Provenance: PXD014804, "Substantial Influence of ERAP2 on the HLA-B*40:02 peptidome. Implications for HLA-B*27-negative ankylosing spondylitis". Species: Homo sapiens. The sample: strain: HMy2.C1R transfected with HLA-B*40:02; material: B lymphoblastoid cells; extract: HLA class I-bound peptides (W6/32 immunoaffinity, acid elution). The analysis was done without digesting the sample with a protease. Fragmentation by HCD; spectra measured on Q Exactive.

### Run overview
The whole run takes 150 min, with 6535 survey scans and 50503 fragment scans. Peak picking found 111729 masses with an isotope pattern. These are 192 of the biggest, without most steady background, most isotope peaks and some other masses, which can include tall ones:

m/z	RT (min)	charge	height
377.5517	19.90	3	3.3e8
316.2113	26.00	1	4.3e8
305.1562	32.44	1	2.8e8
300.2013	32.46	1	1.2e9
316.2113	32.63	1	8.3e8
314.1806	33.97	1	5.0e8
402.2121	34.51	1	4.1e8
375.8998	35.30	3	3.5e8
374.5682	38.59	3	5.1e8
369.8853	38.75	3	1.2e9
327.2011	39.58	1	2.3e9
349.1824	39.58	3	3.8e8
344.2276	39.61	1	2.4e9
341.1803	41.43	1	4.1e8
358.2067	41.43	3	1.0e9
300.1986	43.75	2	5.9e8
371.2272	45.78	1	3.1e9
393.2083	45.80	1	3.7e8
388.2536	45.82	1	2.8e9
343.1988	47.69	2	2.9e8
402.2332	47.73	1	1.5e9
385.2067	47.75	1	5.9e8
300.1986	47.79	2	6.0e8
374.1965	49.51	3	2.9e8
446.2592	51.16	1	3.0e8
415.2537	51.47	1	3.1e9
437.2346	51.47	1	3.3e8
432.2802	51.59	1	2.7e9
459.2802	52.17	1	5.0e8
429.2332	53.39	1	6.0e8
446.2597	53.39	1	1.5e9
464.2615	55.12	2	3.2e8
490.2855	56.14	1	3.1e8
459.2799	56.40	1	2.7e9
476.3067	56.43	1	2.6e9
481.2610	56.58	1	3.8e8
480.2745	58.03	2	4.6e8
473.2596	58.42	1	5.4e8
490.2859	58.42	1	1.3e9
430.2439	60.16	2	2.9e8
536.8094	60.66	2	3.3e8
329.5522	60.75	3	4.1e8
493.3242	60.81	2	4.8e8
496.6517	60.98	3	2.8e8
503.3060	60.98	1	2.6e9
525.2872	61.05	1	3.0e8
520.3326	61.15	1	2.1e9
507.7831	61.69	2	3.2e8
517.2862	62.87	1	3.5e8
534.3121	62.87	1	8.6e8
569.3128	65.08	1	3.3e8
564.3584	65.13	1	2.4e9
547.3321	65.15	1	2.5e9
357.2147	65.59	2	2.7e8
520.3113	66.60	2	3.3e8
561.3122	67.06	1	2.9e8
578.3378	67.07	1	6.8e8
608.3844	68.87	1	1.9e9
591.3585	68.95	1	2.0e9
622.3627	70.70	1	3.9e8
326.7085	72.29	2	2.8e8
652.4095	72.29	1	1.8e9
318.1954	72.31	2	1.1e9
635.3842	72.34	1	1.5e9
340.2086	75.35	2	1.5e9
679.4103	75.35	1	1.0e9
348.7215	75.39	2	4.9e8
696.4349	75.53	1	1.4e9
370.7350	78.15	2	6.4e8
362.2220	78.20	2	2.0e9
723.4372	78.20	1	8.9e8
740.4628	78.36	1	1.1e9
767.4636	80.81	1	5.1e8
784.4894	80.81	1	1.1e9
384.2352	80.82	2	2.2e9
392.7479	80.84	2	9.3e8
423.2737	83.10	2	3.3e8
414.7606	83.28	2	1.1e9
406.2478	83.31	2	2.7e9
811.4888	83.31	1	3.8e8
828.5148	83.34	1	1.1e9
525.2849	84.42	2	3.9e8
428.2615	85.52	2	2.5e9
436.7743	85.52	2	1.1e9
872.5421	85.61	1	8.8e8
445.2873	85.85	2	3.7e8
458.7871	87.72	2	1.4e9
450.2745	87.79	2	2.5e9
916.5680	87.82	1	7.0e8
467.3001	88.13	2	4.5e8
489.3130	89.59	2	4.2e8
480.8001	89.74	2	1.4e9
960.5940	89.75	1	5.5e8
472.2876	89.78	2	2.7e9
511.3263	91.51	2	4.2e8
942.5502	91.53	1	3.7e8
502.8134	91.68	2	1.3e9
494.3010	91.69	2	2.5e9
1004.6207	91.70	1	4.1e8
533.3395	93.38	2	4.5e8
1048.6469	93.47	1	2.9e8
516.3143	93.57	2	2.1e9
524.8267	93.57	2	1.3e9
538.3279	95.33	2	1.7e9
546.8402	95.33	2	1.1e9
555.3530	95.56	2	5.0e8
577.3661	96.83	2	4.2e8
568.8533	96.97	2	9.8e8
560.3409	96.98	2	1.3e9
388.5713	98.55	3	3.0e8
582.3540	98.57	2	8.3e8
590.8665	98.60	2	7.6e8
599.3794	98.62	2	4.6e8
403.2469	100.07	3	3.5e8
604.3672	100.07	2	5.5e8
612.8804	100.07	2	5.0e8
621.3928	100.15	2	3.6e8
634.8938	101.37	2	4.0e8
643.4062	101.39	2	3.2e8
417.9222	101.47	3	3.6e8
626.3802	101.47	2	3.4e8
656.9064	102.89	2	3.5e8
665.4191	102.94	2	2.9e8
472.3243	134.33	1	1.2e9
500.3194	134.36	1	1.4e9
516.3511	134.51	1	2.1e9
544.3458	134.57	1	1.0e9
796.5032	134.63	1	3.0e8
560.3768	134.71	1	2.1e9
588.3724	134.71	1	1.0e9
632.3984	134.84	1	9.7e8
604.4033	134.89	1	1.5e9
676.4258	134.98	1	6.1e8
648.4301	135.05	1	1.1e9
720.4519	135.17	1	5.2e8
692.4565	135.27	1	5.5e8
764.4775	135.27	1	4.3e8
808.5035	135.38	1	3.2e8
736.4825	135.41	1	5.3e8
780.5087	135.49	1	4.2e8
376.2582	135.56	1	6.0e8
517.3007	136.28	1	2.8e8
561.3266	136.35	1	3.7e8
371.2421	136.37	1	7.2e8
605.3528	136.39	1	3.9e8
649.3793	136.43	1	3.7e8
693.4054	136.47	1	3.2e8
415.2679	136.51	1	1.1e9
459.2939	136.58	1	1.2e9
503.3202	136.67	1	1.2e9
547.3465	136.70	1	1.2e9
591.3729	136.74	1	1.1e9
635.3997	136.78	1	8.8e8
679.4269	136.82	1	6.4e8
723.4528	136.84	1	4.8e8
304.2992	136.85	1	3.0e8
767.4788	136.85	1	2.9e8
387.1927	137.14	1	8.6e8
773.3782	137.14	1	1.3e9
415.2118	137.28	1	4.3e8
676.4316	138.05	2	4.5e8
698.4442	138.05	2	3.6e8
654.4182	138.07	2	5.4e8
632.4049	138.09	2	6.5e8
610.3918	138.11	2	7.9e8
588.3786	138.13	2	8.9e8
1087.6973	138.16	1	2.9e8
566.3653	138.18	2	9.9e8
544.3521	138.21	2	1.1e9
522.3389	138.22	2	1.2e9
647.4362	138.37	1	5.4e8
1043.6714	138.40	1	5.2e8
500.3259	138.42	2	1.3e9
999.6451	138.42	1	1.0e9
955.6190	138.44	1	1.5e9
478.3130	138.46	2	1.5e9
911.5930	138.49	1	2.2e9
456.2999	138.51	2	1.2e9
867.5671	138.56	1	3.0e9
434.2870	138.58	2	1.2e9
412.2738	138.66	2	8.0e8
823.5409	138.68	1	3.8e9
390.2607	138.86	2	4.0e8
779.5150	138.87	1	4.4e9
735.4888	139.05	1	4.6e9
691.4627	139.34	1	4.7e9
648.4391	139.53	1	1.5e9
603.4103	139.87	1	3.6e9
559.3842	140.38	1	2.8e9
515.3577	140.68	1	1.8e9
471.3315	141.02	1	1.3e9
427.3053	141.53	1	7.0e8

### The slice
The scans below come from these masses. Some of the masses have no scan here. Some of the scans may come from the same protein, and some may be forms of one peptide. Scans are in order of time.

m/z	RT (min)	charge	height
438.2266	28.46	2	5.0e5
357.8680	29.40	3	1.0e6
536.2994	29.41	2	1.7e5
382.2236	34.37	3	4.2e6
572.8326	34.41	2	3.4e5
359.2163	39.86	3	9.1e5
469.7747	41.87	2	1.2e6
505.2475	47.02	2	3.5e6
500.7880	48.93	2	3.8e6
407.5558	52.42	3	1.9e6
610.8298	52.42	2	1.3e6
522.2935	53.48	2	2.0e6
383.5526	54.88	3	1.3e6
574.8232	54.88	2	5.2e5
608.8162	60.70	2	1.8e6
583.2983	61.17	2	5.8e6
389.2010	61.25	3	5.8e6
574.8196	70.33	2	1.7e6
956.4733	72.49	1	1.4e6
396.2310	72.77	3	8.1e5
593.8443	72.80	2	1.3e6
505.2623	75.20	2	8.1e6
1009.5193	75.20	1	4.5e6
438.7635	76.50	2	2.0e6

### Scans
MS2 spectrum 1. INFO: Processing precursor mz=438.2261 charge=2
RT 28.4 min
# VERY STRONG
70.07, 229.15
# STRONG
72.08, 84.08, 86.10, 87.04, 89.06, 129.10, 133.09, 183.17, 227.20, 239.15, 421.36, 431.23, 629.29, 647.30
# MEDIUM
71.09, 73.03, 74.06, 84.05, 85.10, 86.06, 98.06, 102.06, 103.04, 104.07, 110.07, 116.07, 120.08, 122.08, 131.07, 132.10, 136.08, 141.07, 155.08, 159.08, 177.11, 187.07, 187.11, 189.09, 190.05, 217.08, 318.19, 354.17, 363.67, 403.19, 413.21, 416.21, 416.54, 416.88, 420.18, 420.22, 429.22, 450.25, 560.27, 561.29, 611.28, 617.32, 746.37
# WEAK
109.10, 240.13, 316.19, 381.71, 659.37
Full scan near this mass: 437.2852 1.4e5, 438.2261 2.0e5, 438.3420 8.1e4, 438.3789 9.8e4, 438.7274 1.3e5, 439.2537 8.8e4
ID: SEKGASSPL, 0.95
Protein: BOS complex subunit NOMO1 (NOMO1, Q15155) (or a close relative)
What each peak is: 70.07 P immonium | 229.15 y2 | 86.10 L/I immonium | 647.30 b7 | 84.08 K-17 immonium | 629.29 b7-18 | 132.10 y1 | 102.06 E immonium | 84.05 E-18 immonium | 429.22 precursor-18^2+ | 189.09 a2 | 217.08 b2 | 363.67 b8-18^2+ | 560.27 b6 | 316.19 y3 | 659.37 y7

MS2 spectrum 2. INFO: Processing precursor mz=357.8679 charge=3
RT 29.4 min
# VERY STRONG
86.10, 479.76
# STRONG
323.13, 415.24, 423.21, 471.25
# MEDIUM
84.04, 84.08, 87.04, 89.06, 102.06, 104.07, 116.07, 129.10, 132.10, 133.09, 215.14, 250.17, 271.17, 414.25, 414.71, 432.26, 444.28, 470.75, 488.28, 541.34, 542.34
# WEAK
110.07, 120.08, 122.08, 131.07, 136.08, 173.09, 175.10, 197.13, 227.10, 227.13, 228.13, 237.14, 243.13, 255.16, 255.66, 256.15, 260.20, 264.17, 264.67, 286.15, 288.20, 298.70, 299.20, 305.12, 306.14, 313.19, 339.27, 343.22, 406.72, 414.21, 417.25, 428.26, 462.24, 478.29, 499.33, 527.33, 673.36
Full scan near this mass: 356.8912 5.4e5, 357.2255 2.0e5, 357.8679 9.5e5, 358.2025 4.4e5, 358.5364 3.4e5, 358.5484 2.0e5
ID: IERGQAERL, 0.99
Protein: Vacuolar protein sorting-associated protein 52 homolog (VPS52, Q8N1B4)
What each peak is: 86.10 L/I immonium | 479.76 y8^2+ | 415.24 y7^2+ | 471.25 y8-17^2+ | 470.75 b8^2+ | 488.28 y4 | 132.10 y1 | 215.14 a2 | 84.04 E-18 immonium | 102.06 E immonium | 462.24 b8-17^2+ | 286.15 ER internal | 417.25 y3 | 243.13 b2 | 288.20 y2 | 406.72 y7-17^2+ | 673.36 y6

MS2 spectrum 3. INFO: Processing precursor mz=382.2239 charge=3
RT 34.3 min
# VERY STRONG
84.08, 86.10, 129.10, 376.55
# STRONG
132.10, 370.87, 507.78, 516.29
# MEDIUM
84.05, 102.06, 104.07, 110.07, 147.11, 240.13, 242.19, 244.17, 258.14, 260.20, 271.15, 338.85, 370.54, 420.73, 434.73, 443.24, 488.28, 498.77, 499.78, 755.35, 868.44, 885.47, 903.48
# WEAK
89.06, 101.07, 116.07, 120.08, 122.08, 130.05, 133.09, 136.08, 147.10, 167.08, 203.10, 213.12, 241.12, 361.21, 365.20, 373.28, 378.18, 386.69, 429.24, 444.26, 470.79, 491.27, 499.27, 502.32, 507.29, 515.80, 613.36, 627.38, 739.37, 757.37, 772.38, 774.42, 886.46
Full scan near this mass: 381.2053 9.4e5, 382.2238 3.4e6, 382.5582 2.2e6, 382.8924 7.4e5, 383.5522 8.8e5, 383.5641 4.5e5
ID: KEKEQEIKL, 0.99
Protein: Probable E3 ubiquitin-protein ligase HERC1 (HERC1, Q15751)
What each peak is: 86.10 L/I immonium | 84.08 K-17 immonium | 376.55 precursor-17^3+ | 132.10 y1 | 260.20 y2 | 499.78 y8-18^2+ | 102.06 E immonium | 84.05 E-18 immonium | 240.13 b2-18 | 868.44 b7-17 | 885.47 b7 | 434.73 b7-17^2+ | 755.35 b6-17 | 498.77 b8-17^2+ | 242.19 y2-18 | 443.24 b7^2+ | 258.14 b2 | 373.28 y3 | 241.12 b2-17 | 507.29 b8^2+ | 772.38 b6 | 502.32 y4 | 378.18 b6-17^2+ | 101.07 Q immonium | 444.26 y7^2+ | 386.69 b6^2+ | 613.36 y5-17

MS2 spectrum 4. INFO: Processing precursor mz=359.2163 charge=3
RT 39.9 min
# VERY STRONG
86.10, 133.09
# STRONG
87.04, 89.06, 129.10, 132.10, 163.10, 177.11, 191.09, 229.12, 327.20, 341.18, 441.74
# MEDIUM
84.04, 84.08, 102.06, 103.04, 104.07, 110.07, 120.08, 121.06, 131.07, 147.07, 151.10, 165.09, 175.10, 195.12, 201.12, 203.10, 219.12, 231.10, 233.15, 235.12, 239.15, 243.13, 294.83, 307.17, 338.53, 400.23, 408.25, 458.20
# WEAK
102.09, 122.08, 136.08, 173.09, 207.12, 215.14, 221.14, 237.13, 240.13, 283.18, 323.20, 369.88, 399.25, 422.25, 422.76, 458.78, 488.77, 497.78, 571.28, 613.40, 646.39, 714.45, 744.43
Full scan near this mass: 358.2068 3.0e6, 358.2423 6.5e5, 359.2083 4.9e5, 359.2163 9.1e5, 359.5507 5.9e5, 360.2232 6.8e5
ID: TEKKASVVTL, 0.90
Protein: Cytoplasmic dynein 1 heavy chain 1 (DYNC1H1, Q14204)
What each peak is: 86.10 L/I immonium | 132.10 y1 | 341.18 b3-18 | 84.08 K-17 immonium | 203.10 a2 | 231.10 b2 | 233.15 y2 | 84.04 E-18 immonium | 102.06 E immonium | 215.14 y2-18 | 744.43 b7 | 422.25 b8^2+

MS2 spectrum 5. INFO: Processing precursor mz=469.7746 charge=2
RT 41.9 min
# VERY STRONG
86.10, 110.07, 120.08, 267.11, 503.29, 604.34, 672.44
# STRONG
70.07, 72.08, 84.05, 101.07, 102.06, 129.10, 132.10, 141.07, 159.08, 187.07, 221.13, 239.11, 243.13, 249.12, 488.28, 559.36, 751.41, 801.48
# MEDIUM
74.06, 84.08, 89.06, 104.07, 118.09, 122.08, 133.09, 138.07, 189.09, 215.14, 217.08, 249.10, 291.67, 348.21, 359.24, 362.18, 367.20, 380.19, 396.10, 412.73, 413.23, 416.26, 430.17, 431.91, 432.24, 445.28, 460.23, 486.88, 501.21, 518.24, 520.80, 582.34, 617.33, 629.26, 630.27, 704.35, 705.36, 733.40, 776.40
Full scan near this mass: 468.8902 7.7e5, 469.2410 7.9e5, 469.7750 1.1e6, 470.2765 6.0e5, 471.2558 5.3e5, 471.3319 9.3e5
ID: HELVTRAL, 0.99
Protein: E3 SUMO-protein ligase PIAS4 (PIAS4, Q8N2W9)
What each peak is: 110.07 H immonium | 672.44 y6 | 86.10 L/I immonium | 267.11 b2 | 801.48 y7 | 84.05 E-18 immonium | 72.08 V immonium | 132.10 y1 | 102.06 E immonium | 559.36 y5 | 239.11 a2 | 249.10 b2-18 | 359.24 y3 | 74.06 T immonium | 362.18 b3-18 | 380.19 b3

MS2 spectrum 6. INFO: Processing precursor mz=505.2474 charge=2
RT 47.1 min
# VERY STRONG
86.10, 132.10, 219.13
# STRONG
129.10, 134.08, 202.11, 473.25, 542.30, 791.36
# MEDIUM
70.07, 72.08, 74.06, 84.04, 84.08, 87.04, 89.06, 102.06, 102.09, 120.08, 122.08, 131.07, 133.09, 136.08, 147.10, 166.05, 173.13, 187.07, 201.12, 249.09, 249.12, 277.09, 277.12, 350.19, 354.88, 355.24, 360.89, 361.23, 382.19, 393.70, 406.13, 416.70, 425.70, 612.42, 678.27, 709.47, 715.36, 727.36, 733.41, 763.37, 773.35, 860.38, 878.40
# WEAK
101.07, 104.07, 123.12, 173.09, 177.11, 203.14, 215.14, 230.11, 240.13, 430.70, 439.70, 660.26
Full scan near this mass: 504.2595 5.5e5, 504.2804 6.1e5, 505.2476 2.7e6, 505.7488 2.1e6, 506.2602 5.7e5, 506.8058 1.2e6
ID: M(+15.99)EEKGSISL, 0.99
Protein: Probable E3 ubiquitin-protein ligase HERC1 (HERC1, Q15751)
What each peak is: 86.10 L/I immonium | 219.13 y2 | 132.10 y1 | 473.25 precursor-64^2+ | 791.36 b7 | 84.08 K-17 immonium | 201.12 y2-18 | 678.27 b6 | 277.09 b2 | 84.04 E-18 immonium | 102.06 E immonium | 733.41 y7 | 773.35 b7-18 | 878.40 b8 | 249.09 a2 | 406.13 b3 | 860.38 b8-18 | 727.36 b7-64 | 763.37 a7 | 660.26 b6-18 | 439.70 b8^2+ | 430.70 b8-18^2+

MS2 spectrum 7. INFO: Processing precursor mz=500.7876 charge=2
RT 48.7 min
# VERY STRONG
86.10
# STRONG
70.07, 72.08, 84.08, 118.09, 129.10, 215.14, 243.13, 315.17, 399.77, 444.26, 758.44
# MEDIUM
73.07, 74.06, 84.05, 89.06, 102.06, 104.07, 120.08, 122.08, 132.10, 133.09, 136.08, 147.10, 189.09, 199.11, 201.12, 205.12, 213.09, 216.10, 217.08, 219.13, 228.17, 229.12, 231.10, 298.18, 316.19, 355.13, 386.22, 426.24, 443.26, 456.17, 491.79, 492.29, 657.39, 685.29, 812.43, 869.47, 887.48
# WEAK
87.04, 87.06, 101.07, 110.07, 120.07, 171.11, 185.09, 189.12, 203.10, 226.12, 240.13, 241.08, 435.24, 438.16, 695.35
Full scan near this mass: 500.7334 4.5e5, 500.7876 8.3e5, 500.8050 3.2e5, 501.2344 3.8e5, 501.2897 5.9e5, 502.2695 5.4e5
ID: IETNVKPSI, 0.99
Protein: Elongator complex protein 1 (ELP1, O95163)
What each peak is: 86.10 L/I immonium | 72.08 V immonium | 215.14 a2 | 243.13 b2 | 758.44 y7 | 70.07 P immonium | 315.17 TNV internal | 84.08 K-17 immonium | 316.19 y3 | 216.10 TN internal | 74.06 T immonium | 102.06 E immonium | 132.10 y1 | 887.48 y8 | 219.13 y2 | 201.12 y2-18 | 84.05 E-18 immonium | 657.39 y6 | 869.47 b8 | 228.17 VK internal | 426.24 b8-18^2+ | 298.18 y3-18 | 213.09 ET-18 internal | 443.26 TNVK internal | 231.10 ET internal | 435.24 b8^2+ | 203.10 ET-28 internal | 185.09 PS internal | 87.06 N immonium

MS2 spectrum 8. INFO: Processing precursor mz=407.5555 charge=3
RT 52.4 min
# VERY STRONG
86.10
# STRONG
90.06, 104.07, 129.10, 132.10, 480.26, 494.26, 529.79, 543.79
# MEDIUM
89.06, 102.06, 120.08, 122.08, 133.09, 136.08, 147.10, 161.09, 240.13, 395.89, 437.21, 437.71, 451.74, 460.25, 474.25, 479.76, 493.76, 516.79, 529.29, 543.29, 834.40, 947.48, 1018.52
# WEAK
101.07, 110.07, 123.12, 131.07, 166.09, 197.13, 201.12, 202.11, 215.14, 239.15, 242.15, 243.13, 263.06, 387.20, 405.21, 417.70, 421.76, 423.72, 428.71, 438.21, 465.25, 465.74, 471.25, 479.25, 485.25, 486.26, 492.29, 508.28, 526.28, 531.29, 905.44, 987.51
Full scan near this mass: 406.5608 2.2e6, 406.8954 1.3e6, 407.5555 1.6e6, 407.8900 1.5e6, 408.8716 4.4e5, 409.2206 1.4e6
ID: KEFKGDEILAA, 0.99
Protein: RING-type E3 ubiquitin-protein ligase PPIL2 (PPIL2, Q13356)
What each peak is: 86.10 L/I immonium | 90.06 y1 | 120.08 F immonium | 161.09 y2 | 947.48 b8 | 474.25 b8^2+ | 102.06 E immonium | 240.13 b2-18 | 834.40 b7 | 417.70 b7^2+ | 405.21 b3 | 387.20 b3-18

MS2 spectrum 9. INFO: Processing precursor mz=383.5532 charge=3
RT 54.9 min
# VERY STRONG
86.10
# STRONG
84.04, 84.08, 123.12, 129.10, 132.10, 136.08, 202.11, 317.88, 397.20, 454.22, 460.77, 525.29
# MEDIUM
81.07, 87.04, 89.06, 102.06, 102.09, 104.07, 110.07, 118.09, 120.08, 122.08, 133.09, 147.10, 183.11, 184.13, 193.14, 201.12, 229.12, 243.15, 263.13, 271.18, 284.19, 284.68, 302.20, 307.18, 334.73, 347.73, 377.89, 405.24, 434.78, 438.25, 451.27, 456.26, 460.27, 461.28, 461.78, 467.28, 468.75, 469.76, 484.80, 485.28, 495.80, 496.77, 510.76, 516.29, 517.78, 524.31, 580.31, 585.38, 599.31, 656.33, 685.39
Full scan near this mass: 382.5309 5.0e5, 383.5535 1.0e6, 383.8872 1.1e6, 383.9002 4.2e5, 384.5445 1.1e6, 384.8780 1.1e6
ID: VERAIEYRL, 0.99
Protein: Probable E3 ubiquitin-protein ligase HERC1 (HERC1, Q15751)
What each peak is: 86.10 L/I immonium | 525.29 y8^2+ | 132.10 y1 | 136.08 Y immonium | 460.77 y7^2+ | 84.04 E-18 immonium | 271.18 y2-17 | 451.27 y3 | 102.06 E immonium | 580.31 y4 | 201.12 a2 | 516.29 y8-18^2+ | 438.25 b4-18 | 229.12 b2 | 456.26 b4

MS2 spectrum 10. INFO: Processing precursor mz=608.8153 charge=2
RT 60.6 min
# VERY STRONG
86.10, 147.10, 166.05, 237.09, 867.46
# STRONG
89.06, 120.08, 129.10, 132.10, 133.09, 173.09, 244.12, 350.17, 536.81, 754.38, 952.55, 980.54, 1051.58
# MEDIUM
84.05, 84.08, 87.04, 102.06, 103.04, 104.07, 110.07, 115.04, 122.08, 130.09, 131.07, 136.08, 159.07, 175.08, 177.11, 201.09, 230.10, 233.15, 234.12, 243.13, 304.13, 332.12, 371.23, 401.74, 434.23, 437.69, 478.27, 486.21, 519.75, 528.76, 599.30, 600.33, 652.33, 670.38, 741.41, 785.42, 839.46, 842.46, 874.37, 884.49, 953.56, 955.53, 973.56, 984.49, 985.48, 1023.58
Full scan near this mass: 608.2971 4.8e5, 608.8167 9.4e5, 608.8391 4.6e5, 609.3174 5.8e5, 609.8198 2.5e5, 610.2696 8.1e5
ID: EEREPLIIAM(+15.99), 0.90
Protein: Importin-8 (IPO8, O15397)
What each peak is: 86.10 L/I immonium | 237.09 y2 | 166.05 y1 | 867.46 b7 | 980.54 b8 | 1051.58 b9 | 173.09 y2-64 | 952.55 a8 | 350.17 y3 | 754.38 b6 | 839.46 a7 | 102.06 a1 | 84.05 E-18 immonium | 434.23 b7^2+

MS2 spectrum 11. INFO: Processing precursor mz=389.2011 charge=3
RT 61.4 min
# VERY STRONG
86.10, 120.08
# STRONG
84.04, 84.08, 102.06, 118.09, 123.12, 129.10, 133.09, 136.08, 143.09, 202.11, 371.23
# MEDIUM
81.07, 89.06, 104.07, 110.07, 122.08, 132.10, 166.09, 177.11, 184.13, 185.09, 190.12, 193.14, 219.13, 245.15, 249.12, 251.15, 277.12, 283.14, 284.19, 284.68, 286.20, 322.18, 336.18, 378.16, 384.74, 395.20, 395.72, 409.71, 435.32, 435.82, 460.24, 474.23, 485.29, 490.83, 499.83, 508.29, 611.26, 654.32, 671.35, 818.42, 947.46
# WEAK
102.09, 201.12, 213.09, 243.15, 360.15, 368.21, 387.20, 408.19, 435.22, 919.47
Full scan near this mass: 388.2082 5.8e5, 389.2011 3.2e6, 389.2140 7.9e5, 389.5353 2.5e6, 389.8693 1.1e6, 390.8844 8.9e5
ID: KEHLYFETV, 0.99
Protein: BOS complex subunit NOMO1 (NOMO1, Q15155) (or a close relative)
What each peak is: 120.08 F immonium | 86.10 L/I immonium | 118.09 y1 | 136.08 Y immonium | 84.08 K-17 immonium | 102.06 E immonium | 84.04 E-18 immonium | 409.71 b6^2+ | 671.35 b5 | 474.23 b7^2+ | 277.12 FE internal | 249.12 FE-28 internal | 110.07 H immonium | 508.29 b4 | 947.46 b7 | 818.42 b6 | 219.13 y2 | 378.16 FET internal | 336.18 b5^2+ | 654.32 b5-17 | 395.20 b3 | 251.15 HL internal | 201.12 y2-18 | 360.15 FET-18 internal

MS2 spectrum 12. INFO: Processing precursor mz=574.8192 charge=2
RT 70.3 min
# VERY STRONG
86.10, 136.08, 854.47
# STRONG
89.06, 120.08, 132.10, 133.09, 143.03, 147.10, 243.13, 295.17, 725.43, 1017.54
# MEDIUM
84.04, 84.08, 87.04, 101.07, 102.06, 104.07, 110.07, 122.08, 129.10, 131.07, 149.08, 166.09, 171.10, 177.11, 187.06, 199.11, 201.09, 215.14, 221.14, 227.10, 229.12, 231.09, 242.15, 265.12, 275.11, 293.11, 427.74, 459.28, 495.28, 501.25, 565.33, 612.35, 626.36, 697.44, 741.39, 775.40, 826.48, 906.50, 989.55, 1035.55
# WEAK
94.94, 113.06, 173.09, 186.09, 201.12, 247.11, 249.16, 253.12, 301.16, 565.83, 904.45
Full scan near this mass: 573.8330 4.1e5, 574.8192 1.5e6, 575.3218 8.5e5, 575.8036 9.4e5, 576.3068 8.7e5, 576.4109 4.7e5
ID: IEGRVAVEYL, 0.99
Protein: Mitotic checkpoint protein BUB3 (BUB3, O43684)
What each peak is: 854.47 b8 | 86.10 L/I immonium | 136.08 Y immonium | 132.10 y1 | 295.17 y2 | 1017.54 b9 | 725.43 b7 | 243.13 b2 | 906.50 y8 | 102.06 E immonium | 215.14 a2 | 84.04 E-18 immonium | 626.36 b6 | 826.48 a8 | 1035.55 y9 | 427.74 b8^2+ | 697.44 a7 | 265.12 EY-28 internal | 229.12 VE internal | 989.55 a9 | 293.11 EY internal | 201.12 VE-28 internal

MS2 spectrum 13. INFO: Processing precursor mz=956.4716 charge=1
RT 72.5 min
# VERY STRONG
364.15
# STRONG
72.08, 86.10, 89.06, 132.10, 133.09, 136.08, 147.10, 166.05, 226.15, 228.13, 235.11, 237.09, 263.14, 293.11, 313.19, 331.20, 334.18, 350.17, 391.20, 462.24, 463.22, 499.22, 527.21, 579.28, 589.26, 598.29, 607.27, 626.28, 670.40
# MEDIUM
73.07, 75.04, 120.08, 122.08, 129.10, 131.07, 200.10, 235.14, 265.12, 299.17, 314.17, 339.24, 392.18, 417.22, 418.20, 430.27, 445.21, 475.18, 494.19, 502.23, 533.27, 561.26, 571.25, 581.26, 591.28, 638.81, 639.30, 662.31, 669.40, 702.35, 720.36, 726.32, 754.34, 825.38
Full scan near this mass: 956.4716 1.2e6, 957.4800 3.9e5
ID: YEAYVQAL, 0.99
Protein: Pre-mRNA-splicing regulator WTAP (WTAP, Q15007)
What each peak is: 364.15 b3 | 527.21 b4 | 499.22 a4 | 463.22 EAYV internal | 293.11 b2 | 136.08 Y immonium | 313.19 y3-18 | 626.28 b5 | 331.20 y3 | 598.29 a5 | 391.20 YVQ internal | 86.10 L/I immonium | 132.10 y1 | 334.18 AYV internal | 462.24 AYVQ internal | 72.08 V immonium | 299.17 VQA internal | 754.34 b6 | 825.38 b7 | 430.27 y4 | 265.12 a2

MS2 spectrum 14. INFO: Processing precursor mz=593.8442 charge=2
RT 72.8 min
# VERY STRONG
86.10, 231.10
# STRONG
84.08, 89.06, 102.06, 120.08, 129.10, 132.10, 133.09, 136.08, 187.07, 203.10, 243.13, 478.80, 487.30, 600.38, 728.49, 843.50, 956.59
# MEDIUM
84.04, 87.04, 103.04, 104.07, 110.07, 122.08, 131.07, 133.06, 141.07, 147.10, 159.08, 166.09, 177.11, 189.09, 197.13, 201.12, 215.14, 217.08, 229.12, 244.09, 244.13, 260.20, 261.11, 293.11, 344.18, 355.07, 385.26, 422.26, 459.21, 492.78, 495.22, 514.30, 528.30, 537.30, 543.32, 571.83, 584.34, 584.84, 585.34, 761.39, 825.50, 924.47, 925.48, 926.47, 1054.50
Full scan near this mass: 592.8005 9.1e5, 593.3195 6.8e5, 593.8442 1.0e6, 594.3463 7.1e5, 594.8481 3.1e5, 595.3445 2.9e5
ID: TELDKIRQAL, 0.99
Protein: Cytoplasmic dynein 1 heavy chain 1 (DYNC1H1, Q14204)
What each peak is: 86.10 L/I immonium | 231.10 b2 | 478.80 y8^2+ | 132.10 y1 | 203.10 a2 | 843.50 y7 | 956.59 y8 | 600.38 y5 | 84.08 K-17 immonium | 243.13 EL internal | 728.49 y6 | 102.06 E immonium | 487.30 y4 | 84.04 E-18 immonium | 584.84 precursor-18^2+ | 585.34 precursor-17^2+ | 528.30 b9^2+ | 215.14 EL-28 internal | 543.32 y9^2+ | 229.12 LD internal | 459.21 b4 | 344.18 b3 | 492.78 b8^2+ | 422.26 y7^2+ | 201.12 LD-28 internal | 825.50 y7-18

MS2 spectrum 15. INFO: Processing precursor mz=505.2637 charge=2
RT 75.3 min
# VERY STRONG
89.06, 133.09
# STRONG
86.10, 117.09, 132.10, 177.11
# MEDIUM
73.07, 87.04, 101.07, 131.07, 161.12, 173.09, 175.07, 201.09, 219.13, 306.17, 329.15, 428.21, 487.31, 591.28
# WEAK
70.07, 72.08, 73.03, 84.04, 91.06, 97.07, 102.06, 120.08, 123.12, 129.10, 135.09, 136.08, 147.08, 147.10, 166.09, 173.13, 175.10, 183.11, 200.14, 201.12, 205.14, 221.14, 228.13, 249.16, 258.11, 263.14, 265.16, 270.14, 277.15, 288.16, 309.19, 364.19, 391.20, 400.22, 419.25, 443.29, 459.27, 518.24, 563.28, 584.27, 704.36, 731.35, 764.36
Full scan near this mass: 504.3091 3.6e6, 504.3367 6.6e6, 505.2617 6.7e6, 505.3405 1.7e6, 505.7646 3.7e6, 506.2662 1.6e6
ID: AEQVYISSL, 0.99
Protein: 26S proteasome non-ATPase regulatory subunit 14 (PSMD14, O00487)
What each peak is: 86.10 L/I immonium | 132.10 y1 | 219.13 y2 | 329.15 b3 | 428.21 b4 | 101.07 Q immonium | 306.17 y3 | 591.28 b5 | 201.09 b2 | 173.09 a2 | 136.08 Y immonium | 201.12 y2-18 | 288.16 y3-18 | 72.08 V immonium | 391.20 QVY internal | 704.36 b6 | 84.04 E-18 immonium | 563.28 a5 | 102.06 E immonium | 419.25 y4 | 400.22 a4 | 364.19 YIS internal

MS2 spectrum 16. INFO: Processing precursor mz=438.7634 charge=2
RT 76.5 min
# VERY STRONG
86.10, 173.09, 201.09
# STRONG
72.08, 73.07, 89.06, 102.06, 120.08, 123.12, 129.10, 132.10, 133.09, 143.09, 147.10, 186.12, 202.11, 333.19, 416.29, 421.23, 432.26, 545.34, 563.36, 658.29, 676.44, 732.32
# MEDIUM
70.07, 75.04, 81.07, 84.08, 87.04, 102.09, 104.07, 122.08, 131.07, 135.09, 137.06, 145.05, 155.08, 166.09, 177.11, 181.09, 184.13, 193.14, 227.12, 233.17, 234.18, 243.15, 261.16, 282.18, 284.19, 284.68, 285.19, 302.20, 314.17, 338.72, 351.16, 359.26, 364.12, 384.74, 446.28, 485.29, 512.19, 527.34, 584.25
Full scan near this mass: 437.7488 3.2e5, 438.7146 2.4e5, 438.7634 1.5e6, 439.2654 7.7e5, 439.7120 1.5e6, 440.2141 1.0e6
ID: AEIFGKVL, 0.99
Protein: Importin-8 (IPO8, O15397)
What each peak is: 86.10 L/I immonium | 201.09 b2 | 173.09 a2 | 563.36 y5 | 432.26 FGKV internal | 416.29 y4 | 333.19 FGK internal | 132.10 y1 | 676.44 y6 | 102.06 E immonium | 72.08 V immonium | 120.08 F immonium | 446.28 IFGK internal | 84.08 K-17 immonium | 285.19 GKV internal | 314.17 b3 | 338.72 y6^2+ | 282.18 y5^2+ | 359.26 y3

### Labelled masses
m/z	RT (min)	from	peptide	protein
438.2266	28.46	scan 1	SEKGASSPL	NOMO1 (or a close relative)
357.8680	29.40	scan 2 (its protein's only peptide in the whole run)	IERGQAERL	VPS52 (rests on one peptide)
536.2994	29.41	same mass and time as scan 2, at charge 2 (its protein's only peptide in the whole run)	IERGQAERL	VPS52 (rests on one peptide)
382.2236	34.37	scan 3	KEKEQEIKL	HERC1
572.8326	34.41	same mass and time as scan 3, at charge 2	KEKEQEIKL	HERC1
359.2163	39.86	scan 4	TEKKASVVTL	DYNC1H1
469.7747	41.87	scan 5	HELVTRAL	PIAS4
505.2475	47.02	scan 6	M(+15.99)EEKGSISL	HERC1
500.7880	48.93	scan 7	IETNVKPSI	ELP1
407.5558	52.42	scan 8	KEFKGDEILAA	PPIL2
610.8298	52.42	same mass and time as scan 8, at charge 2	KEFKGDEILAA	PPIL2
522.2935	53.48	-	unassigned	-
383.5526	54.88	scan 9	VERAIEYRL	HERC1
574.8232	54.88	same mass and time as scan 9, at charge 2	VERAIEYRL	HERC1
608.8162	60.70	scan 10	EEREPLIIAM(+15.99)	IPO8
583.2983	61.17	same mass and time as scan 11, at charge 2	KEHLYFETV	NOMO1 (or a close relative)
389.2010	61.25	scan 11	KEHLYFETV	NOMO1 (or a close relative)
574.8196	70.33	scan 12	IEGRVAVEYL	BUB3
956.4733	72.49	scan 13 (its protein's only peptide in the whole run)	YEAYVQAL	WTAP (rests on one peptide)
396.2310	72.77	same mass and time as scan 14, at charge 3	TELDKIRQAL	DYNC1H1
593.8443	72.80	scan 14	TELDKIRQAL	DYNC1H1
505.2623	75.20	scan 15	AEQVYISSL	PSMD14
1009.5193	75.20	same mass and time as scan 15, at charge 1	AEQVYISSL	PSMD14
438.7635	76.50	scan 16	AEIFGKVL	IPO8

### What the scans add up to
- Scans 1 and 11: 2 peptides of BOS complex subunit NOMO1 (NOMO1, Q15155). These scans cover residues 381-389 and 819-827 of its 1222 residues. Each could also come from a close relative.
- Scans 3, 6 and 9: 3 peptides of Probable E3 ubiquitin-protein ligase HERC1 (HERC1, Q15751). These scans cover residues 1651-1659, 2007-2015 and 4684-4692 of its 4861 residues.
- Scans 4 and 14: 2 peptides of Cytoplasmic dynein 1 heavy chain 1 (DYNC1H1, Q14204). These scans cover residues 348-357 and 4598-4607 of its 4646 residues.
- Scans 10 and 16: 2 peptides of Importin-8 (IPO8, O15397). These scans cover residues 166-175 and 586-593 of its 1037 residues.